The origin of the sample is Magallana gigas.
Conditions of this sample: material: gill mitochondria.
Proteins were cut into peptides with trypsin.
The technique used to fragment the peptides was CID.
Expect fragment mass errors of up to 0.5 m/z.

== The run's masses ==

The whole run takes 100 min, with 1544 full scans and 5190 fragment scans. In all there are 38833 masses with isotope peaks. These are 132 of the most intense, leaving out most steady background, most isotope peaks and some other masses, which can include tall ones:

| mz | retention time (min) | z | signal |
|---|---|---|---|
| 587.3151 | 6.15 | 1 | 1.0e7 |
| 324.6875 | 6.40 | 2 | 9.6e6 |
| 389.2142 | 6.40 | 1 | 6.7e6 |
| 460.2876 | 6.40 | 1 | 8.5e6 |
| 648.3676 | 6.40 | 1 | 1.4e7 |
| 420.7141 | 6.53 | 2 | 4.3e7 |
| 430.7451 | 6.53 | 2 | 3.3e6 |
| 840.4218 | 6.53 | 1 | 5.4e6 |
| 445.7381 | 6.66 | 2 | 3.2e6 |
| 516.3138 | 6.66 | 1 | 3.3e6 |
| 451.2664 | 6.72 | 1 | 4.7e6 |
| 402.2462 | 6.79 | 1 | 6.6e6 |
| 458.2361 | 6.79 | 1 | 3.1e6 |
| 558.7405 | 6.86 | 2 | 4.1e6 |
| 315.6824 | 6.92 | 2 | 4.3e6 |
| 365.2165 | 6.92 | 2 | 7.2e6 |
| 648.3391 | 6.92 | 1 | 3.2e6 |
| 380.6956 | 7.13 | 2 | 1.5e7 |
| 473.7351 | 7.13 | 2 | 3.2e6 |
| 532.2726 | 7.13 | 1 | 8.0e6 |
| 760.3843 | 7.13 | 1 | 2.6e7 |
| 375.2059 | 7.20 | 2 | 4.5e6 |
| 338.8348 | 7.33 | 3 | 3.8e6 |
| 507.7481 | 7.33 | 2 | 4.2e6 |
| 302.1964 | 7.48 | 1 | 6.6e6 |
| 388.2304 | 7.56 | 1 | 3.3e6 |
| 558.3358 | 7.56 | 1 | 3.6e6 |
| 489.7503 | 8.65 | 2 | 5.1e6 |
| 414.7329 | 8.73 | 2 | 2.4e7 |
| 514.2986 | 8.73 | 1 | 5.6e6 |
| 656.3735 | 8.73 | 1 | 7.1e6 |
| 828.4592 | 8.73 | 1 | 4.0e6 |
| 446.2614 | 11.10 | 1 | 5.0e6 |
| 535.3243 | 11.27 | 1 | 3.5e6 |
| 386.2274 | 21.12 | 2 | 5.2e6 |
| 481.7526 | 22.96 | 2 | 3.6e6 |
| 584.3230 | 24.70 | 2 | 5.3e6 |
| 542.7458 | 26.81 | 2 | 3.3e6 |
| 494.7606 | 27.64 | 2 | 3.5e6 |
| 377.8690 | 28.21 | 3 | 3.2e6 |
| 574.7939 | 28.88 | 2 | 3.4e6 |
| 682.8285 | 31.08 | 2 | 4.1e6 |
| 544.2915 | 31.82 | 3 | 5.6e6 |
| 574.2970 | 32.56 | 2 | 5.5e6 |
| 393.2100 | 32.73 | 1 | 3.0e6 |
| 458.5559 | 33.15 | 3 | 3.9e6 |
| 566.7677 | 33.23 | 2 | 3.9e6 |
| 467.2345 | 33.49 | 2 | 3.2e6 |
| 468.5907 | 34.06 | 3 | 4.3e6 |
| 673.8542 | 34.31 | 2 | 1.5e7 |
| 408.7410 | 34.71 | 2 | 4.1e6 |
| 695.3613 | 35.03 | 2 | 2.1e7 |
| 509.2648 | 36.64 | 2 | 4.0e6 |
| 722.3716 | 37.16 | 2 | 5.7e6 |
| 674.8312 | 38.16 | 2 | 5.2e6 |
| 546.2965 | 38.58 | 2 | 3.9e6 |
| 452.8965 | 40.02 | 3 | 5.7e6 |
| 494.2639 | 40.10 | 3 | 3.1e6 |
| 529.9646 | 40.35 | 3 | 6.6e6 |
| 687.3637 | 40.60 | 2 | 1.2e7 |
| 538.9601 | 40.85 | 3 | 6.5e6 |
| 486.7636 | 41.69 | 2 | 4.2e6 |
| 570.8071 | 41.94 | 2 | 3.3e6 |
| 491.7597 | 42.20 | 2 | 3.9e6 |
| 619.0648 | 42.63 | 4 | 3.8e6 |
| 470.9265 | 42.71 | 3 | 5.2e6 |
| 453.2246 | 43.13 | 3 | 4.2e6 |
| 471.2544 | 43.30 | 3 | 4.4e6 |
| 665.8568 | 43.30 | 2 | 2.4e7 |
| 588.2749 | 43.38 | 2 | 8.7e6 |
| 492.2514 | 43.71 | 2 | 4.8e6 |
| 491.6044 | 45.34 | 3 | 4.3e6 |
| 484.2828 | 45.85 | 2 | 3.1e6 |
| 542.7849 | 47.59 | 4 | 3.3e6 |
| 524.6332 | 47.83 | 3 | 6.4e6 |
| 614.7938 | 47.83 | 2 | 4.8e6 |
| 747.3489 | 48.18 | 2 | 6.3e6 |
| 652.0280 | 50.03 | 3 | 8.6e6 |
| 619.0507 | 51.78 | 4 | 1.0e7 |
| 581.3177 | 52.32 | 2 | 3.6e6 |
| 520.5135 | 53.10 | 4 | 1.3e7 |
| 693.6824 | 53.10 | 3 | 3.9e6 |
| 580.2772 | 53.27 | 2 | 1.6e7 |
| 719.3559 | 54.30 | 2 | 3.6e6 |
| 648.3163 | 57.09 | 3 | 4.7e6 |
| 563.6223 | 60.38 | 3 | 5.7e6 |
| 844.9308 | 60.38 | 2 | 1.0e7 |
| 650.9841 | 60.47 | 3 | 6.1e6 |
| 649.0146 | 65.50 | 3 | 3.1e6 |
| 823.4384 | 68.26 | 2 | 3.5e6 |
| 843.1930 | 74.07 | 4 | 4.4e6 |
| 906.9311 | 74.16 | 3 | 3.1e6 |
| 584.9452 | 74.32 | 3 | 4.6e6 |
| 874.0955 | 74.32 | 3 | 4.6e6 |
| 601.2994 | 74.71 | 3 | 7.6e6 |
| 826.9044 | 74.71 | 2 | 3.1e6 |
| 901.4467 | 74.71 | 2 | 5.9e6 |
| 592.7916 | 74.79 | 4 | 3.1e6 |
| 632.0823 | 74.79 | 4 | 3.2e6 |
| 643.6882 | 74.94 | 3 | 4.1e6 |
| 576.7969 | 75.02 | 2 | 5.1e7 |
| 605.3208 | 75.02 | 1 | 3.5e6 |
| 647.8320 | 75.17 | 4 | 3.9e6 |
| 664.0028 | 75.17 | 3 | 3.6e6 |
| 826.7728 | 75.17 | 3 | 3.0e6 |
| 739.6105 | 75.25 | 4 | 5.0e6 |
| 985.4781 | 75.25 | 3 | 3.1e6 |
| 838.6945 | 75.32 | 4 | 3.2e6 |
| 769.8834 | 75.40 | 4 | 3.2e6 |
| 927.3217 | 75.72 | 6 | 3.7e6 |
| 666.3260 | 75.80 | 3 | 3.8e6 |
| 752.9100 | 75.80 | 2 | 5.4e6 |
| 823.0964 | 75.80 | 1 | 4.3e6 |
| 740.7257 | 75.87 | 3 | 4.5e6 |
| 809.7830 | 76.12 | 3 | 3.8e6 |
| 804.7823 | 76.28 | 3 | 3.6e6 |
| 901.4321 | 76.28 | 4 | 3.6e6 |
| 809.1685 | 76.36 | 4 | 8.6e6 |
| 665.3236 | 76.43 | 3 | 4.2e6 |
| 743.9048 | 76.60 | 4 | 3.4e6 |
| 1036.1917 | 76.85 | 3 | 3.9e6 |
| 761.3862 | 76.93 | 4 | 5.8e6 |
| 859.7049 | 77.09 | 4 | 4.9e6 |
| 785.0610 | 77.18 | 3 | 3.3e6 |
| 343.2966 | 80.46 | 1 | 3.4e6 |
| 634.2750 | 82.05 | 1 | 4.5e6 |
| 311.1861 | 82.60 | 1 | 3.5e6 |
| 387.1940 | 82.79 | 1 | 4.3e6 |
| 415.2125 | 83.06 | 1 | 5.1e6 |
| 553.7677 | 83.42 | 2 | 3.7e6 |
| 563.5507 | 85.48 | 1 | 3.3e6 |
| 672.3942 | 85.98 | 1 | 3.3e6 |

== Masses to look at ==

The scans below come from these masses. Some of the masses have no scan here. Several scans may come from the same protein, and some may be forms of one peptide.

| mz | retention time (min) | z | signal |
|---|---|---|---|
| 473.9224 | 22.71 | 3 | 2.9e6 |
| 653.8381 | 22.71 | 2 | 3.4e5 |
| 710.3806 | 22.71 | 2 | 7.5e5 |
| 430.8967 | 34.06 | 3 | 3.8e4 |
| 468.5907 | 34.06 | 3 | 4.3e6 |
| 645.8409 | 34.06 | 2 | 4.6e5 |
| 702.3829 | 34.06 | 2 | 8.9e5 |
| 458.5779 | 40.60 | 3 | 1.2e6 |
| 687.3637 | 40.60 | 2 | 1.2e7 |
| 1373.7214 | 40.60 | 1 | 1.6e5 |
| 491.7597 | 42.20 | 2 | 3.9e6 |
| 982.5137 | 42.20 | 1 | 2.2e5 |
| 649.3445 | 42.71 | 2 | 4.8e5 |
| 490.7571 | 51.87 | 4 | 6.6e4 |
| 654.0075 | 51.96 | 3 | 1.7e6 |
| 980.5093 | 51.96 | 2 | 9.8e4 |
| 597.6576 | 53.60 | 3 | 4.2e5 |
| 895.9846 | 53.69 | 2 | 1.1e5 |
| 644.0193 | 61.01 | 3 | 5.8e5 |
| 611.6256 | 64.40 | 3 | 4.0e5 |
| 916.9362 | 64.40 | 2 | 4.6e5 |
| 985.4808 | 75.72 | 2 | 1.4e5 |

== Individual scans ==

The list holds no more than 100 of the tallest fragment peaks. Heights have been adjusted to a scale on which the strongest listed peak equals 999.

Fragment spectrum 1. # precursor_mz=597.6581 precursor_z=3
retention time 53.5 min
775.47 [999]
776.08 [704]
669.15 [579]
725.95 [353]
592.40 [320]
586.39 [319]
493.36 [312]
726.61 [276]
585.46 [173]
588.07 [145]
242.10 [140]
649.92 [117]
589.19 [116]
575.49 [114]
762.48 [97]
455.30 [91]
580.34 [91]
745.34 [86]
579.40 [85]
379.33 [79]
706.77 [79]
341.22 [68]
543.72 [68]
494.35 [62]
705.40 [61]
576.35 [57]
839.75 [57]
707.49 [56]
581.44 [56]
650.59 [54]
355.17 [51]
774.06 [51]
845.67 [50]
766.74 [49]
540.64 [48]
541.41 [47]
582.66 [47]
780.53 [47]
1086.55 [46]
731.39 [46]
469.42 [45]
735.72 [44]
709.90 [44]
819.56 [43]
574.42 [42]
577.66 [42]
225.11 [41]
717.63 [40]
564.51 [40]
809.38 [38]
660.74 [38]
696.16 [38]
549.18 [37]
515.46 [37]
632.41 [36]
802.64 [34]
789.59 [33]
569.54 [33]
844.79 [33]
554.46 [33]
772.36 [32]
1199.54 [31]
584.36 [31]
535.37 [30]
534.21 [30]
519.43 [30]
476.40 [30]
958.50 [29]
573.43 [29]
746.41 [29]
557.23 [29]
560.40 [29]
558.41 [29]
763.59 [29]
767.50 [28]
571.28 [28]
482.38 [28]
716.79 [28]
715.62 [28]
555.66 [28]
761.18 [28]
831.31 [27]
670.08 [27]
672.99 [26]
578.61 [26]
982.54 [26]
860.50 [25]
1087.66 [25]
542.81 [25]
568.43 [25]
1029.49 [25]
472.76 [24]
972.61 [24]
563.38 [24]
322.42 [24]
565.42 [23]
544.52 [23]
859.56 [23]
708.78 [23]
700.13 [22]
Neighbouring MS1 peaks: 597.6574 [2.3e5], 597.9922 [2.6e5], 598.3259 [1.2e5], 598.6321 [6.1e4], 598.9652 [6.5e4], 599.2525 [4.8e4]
Marked peaks:
775.47  y14++
669.15  y12++
725.95  y13++
592.40  y5
493.36  y4
242.10  b2
649.92  b12++
762.48  y7
455.30  b4
379.33  y3
341.22  b3
494.35  y4 isotope
705.40  y6
1086.55  b10
819.56  y8
763.59  y7 isotope
982.54  y9
1087.66  b10 isotope
1029.49  b9
972.61  b8
Peptide: IQVNPEKYGGIVNGFR (0.99)
Source protein: Phosphate carrier protein, mitochondrial (CGI_10012871, K1QYT5, Magallana gigas)

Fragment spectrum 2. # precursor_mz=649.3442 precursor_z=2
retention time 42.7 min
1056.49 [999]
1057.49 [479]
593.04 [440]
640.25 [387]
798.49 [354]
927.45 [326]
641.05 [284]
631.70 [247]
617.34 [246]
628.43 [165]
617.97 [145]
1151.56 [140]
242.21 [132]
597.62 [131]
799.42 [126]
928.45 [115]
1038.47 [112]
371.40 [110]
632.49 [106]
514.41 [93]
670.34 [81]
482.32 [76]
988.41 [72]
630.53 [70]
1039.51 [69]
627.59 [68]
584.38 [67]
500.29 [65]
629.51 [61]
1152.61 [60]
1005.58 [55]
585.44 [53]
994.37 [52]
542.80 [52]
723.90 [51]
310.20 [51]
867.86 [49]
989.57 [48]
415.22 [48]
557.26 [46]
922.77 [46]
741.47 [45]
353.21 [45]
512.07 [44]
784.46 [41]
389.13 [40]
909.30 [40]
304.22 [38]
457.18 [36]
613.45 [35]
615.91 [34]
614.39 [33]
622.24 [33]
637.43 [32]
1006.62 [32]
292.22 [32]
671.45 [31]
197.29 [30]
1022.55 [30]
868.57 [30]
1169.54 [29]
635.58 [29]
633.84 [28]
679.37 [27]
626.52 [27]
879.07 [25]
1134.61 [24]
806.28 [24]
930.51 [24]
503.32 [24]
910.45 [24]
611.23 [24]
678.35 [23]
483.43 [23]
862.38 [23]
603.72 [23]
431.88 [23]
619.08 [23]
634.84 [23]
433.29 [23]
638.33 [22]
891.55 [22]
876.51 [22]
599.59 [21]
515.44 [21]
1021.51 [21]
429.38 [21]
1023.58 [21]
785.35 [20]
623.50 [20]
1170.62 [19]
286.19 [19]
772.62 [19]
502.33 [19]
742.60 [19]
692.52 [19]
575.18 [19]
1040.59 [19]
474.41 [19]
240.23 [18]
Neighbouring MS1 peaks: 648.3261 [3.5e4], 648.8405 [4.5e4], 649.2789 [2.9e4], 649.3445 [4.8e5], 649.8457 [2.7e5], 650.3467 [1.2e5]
Marked peaks:
1056.49  y9
1057.49  y9 isotope
593.04  y10++
640.25  parent-H2O++
798.49  y7
927.45  y8
628.43  y5
1151.56  b10
242.21  b2
799.42  y7 isotope
928.45  y8 isotope
1038.47  y9-H2O
371.40  b3 or y6++
514.41  y4
670.34  b6
482.32  b4-H2O
988.41  b9
500.29  b4
629.51  y5 isotope
1152.61  b10 isotope
310.20  y2
989.57  b9 isotope
557.26  b5
741.47  y6
353.21  b3-H2O
784.46  b7
457.18  y3
292.22  y2-H2O
671.45  b6 isotope
1134.61  b10-NH3
515.44  y4 isotope
785.35  b7 isotope
742.60  y6 isotope
Peptide: LKEEGINGFYK (0.99)
Source protein: Phosphate carrier protein, mitochondrial (CGI_10012871, K1QYT5, Magallana gigas)

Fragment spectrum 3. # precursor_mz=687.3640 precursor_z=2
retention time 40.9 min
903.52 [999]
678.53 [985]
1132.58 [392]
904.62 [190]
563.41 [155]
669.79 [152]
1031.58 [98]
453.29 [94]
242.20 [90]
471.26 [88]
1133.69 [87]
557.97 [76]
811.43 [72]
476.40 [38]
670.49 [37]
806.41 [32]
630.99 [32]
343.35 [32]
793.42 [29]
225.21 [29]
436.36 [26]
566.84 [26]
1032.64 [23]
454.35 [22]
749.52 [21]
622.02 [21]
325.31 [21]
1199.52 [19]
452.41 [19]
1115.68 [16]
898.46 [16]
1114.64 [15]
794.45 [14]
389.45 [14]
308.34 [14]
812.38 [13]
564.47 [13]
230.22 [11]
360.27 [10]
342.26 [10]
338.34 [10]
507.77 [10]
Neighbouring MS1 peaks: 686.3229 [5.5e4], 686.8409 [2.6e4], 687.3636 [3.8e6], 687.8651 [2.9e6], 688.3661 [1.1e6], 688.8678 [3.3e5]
Marked peaks:
903.52  y8
678.53  parent-H2O++
1132.58  y10
904.62  y8 isotope
563.41  y5
1031.58  y9
453.29  b4-H2O
242.20  b2
471.26  b4
1133.69  y10 isotope
557.97  y10-H2O++
811.43  b7
476.40  y4
806.41  y7
630.99  y11++
343.35  b3
793.42  b7-H2O
225.21  b2-NH3
566.84  y10++
1032.64  y9 isotope
749.52  y6
622.02  y11-H2O++
325.31  b3-H2O
898.46  b8
1114.64  y10-H2O
812.38  b7 isotope
564.47  y5 isotope
Peptide: IQTQPGWSSTLR (0.99)
Source protein: Phosphate carrier protein, mitochondrial (CGI_10012871, K1QYT5, Magallana gigas)

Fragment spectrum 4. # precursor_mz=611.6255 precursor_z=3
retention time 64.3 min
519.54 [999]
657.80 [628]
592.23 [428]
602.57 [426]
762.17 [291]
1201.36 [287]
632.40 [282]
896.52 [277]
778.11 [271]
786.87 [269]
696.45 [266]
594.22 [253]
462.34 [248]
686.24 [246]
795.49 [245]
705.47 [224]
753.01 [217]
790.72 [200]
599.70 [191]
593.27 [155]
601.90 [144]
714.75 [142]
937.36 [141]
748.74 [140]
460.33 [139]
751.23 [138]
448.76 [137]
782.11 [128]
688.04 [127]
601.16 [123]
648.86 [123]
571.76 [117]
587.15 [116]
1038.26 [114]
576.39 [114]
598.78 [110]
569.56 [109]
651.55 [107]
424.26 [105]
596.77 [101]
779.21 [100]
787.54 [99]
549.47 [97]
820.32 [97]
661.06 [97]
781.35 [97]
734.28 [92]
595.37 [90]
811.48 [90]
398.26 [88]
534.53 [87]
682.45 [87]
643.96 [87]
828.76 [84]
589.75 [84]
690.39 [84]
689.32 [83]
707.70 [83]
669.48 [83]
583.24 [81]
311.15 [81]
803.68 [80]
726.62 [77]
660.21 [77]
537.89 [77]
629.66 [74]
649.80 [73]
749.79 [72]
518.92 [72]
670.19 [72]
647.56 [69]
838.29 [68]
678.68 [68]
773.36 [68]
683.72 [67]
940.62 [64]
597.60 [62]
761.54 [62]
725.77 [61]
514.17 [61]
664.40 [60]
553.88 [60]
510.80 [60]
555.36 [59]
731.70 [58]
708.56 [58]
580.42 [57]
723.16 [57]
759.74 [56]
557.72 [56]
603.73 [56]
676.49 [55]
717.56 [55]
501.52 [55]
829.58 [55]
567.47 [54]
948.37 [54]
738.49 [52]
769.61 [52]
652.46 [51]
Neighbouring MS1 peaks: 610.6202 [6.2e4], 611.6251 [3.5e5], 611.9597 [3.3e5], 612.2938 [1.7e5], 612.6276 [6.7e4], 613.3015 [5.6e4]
Marked peaks:
519.54  b9++ or y5
657.80  b11++
592.23  b10-H2O++
762.17  y14++
632.40  y6
896.52  y8
462.34  y4
795.49  y7
705.47  y13++
599.70  y11++
460.33  b8-H2O++
448.76  y8++
424.26  b3
398.26  y7++
311.15  b2
510.80  b9-H2O++
Peptide: FYLPDDSVTYIGGEEK (0.99)
Source protein: 2-oxoglutarate dehydrogenase, mitochondrial (A0A8W8HLX2, Magallana gigas)

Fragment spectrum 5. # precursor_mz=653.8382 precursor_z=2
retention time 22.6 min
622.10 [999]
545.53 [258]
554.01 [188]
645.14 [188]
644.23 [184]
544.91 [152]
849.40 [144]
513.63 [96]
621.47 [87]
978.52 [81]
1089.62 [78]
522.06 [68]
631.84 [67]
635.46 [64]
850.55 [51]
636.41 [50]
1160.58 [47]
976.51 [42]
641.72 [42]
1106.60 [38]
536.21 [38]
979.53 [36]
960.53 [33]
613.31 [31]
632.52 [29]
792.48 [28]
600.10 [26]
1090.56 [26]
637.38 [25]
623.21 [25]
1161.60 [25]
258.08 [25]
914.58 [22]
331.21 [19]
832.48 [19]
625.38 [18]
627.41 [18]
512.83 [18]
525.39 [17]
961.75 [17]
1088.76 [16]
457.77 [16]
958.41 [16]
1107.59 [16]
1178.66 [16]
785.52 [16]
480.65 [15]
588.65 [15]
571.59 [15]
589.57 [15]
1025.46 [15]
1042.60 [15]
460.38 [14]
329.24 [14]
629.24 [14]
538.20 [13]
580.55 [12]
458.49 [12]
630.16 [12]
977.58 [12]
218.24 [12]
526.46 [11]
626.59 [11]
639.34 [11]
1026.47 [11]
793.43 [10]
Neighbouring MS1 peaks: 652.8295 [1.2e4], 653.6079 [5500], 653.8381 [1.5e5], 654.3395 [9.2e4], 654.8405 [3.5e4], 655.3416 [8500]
Marked peaks:
554.01  y10++
645.14  parent-H2O++
544.91  y10-H2O++
849.40  y8
978.52  y9
850.55  y8 isotope
1160.58  b11
976.51  b9
1106.60  y10
979.53  y9 isotope
960.53  y9-H2O
792.48  y7
1161.60  b11 isotope
1107.59  y10 isotope
977.58  b9 isotope
793.43  y7 isotope
Peptide: TVQEGGM(+15.99)KELAK (0.99)
Source protein: Phosphate carrier protein, mitochondrial (CGI_10012871, K1QYT5, Magallana gigas)

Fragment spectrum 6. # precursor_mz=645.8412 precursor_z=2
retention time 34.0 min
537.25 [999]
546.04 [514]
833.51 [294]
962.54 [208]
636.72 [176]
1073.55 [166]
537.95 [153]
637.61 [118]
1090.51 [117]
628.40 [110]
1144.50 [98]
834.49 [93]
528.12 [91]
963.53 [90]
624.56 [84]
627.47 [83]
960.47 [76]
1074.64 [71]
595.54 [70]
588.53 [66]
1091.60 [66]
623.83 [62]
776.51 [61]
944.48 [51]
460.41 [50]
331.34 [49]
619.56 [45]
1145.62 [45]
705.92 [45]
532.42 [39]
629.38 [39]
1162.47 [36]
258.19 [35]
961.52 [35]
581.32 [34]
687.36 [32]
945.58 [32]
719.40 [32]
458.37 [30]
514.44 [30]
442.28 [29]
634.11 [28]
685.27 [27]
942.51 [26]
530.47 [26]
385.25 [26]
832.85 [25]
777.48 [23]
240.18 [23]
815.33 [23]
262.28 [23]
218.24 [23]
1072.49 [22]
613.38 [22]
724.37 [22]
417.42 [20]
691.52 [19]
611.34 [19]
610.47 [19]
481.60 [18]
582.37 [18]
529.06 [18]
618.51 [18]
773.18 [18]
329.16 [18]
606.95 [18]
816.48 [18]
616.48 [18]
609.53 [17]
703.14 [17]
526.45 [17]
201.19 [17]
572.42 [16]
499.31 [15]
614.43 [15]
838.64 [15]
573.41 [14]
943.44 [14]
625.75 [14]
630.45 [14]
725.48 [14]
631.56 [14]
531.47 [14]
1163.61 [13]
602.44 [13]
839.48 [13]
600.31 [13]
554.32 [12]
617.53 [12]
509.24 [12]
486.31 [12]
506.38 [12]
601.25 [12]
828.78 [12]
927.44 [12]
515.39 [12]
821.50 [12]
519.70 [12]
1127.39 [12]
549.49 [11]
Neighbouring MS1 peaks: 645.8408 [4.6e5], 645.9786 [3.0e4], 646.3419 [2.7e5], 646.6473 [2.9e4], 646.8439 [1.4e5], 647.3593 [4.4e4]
Relative to scan 5, this peptide measures about 15.99 Da lighter. Moved by the same mass: scan 5's b9 to 960.47, b11 to 1144.50, y7 to 776.51, y8 to 833.51, y9 to 962.54.
Marked peaks:
537.25  b10++
546.04  y10++
833.51  y8
962.54  y9
636.72  parent-H2O++
1073.55  b10
1090.51  y10
1144.50  b11
834.49  y8 isotope
963.53  y9 isotope
960.47  b9
1074.64  b10 isotope
595.54  y11++
588.53  y5
1091.60  y10 isotope
776.51  y7
944.48  y9-H2O
460.41  y4
331.34  y3
1145.62  b11 isotope
961.52  b9 isotope
719.40  y6
458.37  b4
442.28  y4-H2O
685.27  b7-H2O
942.51  b9-H2O
777.48  y7 isotope
218.24  y2
1072.49  y10-H2O
417.42  y8++
Peptide: TVQEGGMKELAK (0.99)
Source protein: Phosphate carrier protein, mitochondrial (CGI_10012871, K1QYT5, Magallana gigas)

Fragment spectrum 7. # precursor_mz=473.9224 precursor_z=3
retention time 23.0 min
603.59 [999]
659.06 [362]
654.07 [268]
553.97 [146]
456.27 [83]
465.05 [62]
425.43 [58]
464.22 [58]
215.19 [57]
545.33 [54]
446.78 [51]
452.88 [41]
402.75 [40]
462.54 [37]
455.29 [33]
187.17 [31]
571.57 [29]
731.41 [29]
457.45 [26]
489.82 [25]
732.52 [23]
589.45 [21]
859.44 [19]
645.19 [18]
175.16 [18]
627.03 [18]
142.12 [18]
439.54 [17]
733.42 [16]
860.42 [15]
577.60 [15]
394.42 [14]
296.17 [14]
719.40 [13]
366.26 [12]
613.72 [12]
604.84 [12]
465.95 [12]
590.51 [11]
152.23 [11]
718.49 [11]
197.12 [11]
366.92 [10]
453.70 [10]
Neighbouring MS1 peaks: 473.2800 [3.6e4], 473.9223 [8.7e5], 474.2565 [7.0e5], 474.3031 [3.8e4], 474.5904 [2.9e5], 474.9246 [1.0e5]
Marked peaks:
603.59  y11++
654.07  y12++
553.97  y10++
215.19  b2
402.75  y11+++
187.17  a2
489.82  y9++
Peptide: LTVQEGGM(+15.99)KELAK (0.99)
Source protein: Phosphate carrier protein, mitochondrial (CGI_10012871, K1QYT5, Magallana gigas)

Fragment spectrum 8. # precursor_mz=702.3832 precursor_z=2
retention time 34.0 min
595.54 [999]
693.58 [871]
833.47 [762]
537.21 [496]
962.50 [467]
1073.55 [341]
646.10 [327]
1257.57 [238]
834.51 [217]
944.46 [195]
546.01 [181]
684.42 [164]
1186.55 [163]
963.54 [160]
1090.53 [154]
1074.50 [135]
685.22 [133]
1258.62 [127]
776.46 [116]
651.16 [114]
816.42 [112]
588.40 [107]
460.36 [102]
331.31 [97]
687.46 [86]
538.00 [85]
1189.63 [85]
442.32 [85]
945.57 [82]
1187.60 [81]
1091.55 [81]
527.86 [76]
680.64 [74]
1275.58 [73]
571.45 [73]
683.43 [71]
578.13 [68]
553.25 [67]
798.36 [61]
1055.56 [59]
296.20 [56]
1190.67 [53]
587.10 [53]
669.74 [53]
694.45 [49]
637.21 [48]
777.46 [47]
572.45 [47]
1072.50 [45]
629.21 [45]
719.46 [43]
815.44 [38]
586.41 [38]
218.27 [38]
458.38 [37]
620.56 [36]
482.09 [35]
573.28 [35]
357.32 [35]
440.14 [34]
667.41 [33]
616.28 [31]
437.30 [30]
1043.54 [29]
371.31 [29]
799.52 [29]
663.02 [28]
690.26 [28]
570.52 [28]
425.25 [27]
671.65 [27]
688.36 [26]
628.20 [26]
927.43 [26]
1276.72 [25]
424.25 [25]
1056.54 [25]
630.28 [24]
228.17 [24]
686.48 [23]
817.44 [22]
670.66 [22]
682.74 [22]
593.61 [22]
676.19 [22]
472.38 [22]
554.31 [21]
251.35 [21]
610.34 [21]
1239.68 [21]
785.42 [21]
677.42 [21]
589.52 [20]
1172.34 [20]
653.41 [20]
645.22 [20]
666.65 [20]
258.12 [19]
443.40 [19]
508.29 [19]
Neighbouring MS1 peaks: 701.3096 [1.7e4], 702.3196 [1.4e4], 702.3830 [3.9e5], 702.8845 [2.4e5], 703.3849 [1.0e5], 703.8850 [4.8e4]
Compared with scan 7, the neutral mass is about 15.99 Da lighter. Shifted by that mass, divided by the ion's charge: scan 7's y10++ to 546.01, y11++ to 595.54, y12++ to 646.10.
Marked peaks:
595.54  y11++
693.58  parent-H2O++
833.47  y8
962.50  y9
1073.55  b10
646.10  y12++
1257.57  b12
834.51  y8 isotope
944.46  b9
546.01  y10++
1186.55  b11
963.54  y9 isotope
1090.53  y10
1074.50  b10 isotope
1258.62  b12 isotope
776.46  y7
816.42  b8
588.40  y5
460.36  y4
331.31  y3
1189.63  y11
442.32  b4
945.57  b9 isotope
1187.60  b11 isotope
1091.55  y10 isotope
553.25  b5-H2O
798.36  b8-H2O
1055.56  b10-H2O
296.20  b3-H2O
1190.67  y11 isotope
777.46  y7 isotope
1072.50  y10-H2O
719.46  y6
815.44  y8-H2O
218.27  y2
667.41  b7-H2O
425.25  b4-NH3
927.43  b9-NH3
424.25  b4-H2O
817.44  b8 isotope
610.34  b6-H2O
1239.68  b12-H2O
589.52  y5 isotope
Peptide: LTVQEGGMKELAK (0.99)
Source protein: Phosphate carrier protein, mitochondrial (CGI_10012871, K1QYT5, Magallana gigas)

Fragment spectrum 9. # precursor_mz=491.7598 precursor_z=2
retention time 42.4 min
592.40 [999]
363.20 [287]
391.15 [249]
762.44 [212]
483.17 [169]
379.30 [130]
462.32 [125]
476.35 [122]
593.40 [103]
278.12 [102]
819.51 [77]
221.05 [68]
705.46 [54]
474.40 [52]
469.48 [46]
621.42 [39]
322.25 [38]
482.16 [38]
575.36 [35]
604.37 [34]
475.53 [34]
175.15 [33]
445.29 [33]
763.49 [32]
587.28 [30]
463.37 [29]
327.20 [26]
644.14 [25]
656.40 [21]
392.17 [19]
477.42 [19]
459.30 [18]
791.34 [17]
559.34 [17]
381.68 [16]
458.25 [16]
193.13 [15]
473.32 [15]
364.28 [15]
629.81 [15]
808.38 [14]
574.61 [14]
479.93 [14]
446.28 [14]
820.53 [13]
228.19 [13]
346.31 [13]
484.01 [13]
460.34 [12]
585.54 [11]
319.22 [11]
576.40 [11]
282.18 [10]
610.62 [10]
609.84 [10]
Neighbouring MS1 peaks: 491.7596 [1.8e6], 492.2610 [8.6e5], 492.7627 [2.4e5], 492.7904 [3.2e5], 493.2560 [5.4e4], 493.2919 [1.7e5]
Relative to scan 1, the neutral mass is about 808.45 Da lighter. Recurring here: scan 1's y3, y5, y6, y7 and y8. Shifted by that mass: that scan's b9 to 221.05 (b2 here), b10 to 278.12 (b3 here).
Marked peaks:
592.40  y5
363.20  a4
391.15  b4
762.44  y7
379.30  y3
462.32  a5
476.35  y4-NH3
593.40  y5 isotope
278.12  b3
819.51  y8
221.05  b2
705.46  y6
322.25  y2
575.36  y5-NH3
604.37  b6
175.15  y1
763.49  y7 isotope
587.28  b6-NH3
392.17  b4 isotope
477.42  y4-NH3 isotope
820.53  y8 isotope
576.40  y5-NH3 isotope
Peptide: YGGIVNGFR (0.99)
Source protein: Phosphate carrier protein, mitochondrial (CGI_10012871, K1QYT5, Magallana gigas)

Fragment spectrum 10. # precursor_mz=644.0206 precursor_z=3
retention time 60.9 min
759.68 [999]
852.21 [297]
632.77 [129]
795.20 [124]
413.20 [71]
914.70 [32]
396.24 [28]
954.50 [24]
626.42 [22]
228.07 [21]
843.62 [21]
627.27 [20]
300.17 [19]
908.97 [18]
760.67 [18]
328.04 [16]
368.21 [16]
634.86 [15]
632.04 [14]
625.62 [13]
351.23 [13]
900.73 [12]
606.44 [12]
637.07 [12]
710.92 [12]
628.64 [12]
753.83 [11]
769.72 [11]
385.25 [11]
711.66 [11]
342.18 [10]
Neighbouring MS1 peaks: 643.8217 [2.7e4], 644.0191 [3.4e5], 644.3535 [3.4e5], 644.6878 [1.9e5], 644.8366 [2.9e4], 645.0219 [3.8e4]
Marked peaks:
759.68  y15++
852.21  y17++
795.20  y16++
413.20  b4
396.24  b4-NH3
626.42  a7
228.07  b2
Peptide: LNNAPGSNFVSAAKELGLK (0.90)
Source protein: Phosphate carrier protein, mitochondrial (CGI_10012871, K1QYT5, Magallana gigas)

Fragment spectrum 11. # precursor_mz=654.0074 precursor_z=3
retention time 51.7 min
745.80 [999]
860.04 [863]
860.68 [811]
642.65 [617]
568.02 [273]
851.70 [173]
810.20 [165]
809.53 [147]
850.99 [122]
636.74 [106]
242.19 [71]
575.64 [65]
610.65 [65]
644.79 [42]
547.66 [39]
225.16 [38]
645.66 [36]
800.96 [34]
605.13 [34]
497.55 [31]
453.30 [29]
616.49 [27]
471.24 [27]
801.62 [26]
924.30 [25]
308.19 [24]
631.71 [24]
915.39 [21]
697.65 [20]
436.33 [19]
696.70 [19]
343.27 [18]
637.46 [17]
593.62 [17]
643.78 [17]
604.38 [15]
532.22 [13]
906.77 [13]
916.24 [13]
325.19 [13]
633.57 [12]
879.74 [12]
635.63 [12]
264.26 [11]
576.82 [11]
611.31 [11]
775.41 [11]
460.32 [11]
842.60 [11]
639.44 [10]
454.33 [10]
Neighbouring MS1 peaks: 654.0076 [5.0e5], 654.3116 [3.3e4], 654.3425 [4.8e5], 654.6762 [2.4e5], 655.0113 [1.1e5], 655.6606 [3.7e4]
Against scan 3, this peptide measures about 586.29 Da heavier. Shared peaks include scan 3's b2 and b4. Moved by the same mass, divided by the ion's charge: scan 3's y10++ to 860.04 (y15++ here).
Marked peaks:
745.80  y13++
860.04  y15++
851.70  y15-NH3++
809.53  y14++
850.99  y15-H2O++
242.19  b2
225.16  b2-NH3
605.13  y5
453.30  b4-H2O
616.49  y16+++
471.24  b4
454.33  b4-H2O isotope
Peptide: IQTQPGWSSTLREGFPR (0.99)
Source protein: Phosphate carrier protein, mitochondrial (CGI_10012871, K1QYT5, Magallana gigas)

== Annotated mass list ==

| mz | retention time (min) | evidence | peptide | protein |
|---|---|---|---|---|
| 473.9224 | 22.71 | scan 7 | LTVQEGGM(+15.99)KELAK | Phosphate carrier protein, mitochondrial (K1QYT5) |
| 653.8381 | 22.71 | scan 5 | TVQEGGM(+15.99)KELAK | Phosphate carrier protein, mitochondrial (K1QYT5) |
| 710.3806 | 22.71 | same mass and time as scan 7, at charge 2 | LTVQEGGM(+15.99)KELAK | Phosphate carrier protein, mitochondrial (K1QYT5) |
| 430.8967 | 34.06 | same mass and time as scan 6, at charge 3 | TVQEGGMKELAK | Phosphate carrier protein, mitochondrial (K1QYT5) |
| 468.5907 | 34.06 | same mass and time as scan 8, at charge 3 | LTVQEGGMKELAK | Phosphate carrier protein, mitochondrial (K1QYT5) |
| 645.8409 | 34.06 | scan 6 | TVQEGGMKELAK | Phosphate carrier protein, mitochondrial (K1QYT5) |
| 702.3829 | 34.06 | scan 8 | LTVQEGGMKELAK | Phosphate carrier protein, mitochondrial (K1QYT5) |
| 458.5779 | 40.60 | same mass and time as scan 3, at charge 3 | IQTQPGWSSTLR | Phosphate carrier protein, mitochondrial (K1QYT5) |
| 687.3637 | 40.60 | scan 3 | IQTQPGWSSTLR | Phosphate carrier protein, mitochondrial (K1QYT5) |
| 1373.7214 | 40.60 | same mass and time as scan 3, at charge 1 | IQTQPGWSSTLR | Phosphate carrier protein, mitochondrial (K1QYT5) |
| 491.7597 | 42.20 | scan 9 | YGGIVNGFR | Phosphate carrier protein, mitochondrial (K1QYT5) |
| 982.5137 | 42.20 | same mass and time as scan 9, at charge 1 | YGGIVNGFR | Phosphate carrier protein, mitochondrial (K1QYT5) |
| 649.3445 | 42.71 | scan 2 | LKEEGINGFYK | Phosphate carrier protein, mitochondrial (K1QYT5) |
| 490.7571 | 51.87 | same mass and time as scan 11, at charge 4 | IQTQPGWSSTLREGFPR | Phosphate carrier protein, mitochondrial (K1QYT5) |
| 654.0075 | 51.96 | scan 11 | IQTQPGWSSTLREGFPR | Phosphate carrier protein, mitochondrial (K1QYT5) |
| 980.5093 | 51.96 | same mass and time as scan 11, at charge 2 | IQTQPGWSSTLREGFPR | Phosphate carrier protein, mitochondrial (K1QYT5) |
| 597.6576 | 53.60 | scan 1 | IQVNPEKYGGIVNGFR | Phosphate carrier protein, mitochondrial (K1QYT5) |
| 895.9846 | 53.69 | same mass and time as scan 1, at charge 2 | IQVNPEKYGGIVNGFR | Phosphate carrier protein, mitochondrial (K1QYT5) |
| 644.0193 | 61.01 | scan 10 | LNNAPGSNFVSAAKELGLK | Phosphate carrier protein, mitochondrial (K1QYT5) |
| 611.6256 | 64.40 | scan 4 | FYLPDDSVTYIGGEEK | 2-oxoglutarate dehydrogenase, mitochondrial (A0A8W8HLX2) |
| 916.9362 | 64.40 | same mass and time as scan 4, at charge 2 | FYLPDDSVTYIGGEEK | 2-oxoglutarate dehydrogenase, mitochondrial (A0A8W8HLX2) |
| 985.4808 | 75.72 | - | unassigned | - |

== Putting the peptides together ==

- Scans 1, 2, 3, 5, 6, 7, 8, 9, 10 and 11: 8 peptides of Phosphate carrier protein, mitochondrial (CGI_10012871, K1QYT5, Magallana gigas). These scans cover residues 234-262, 331-347, 349-359 and 432-450 of its 503 residues.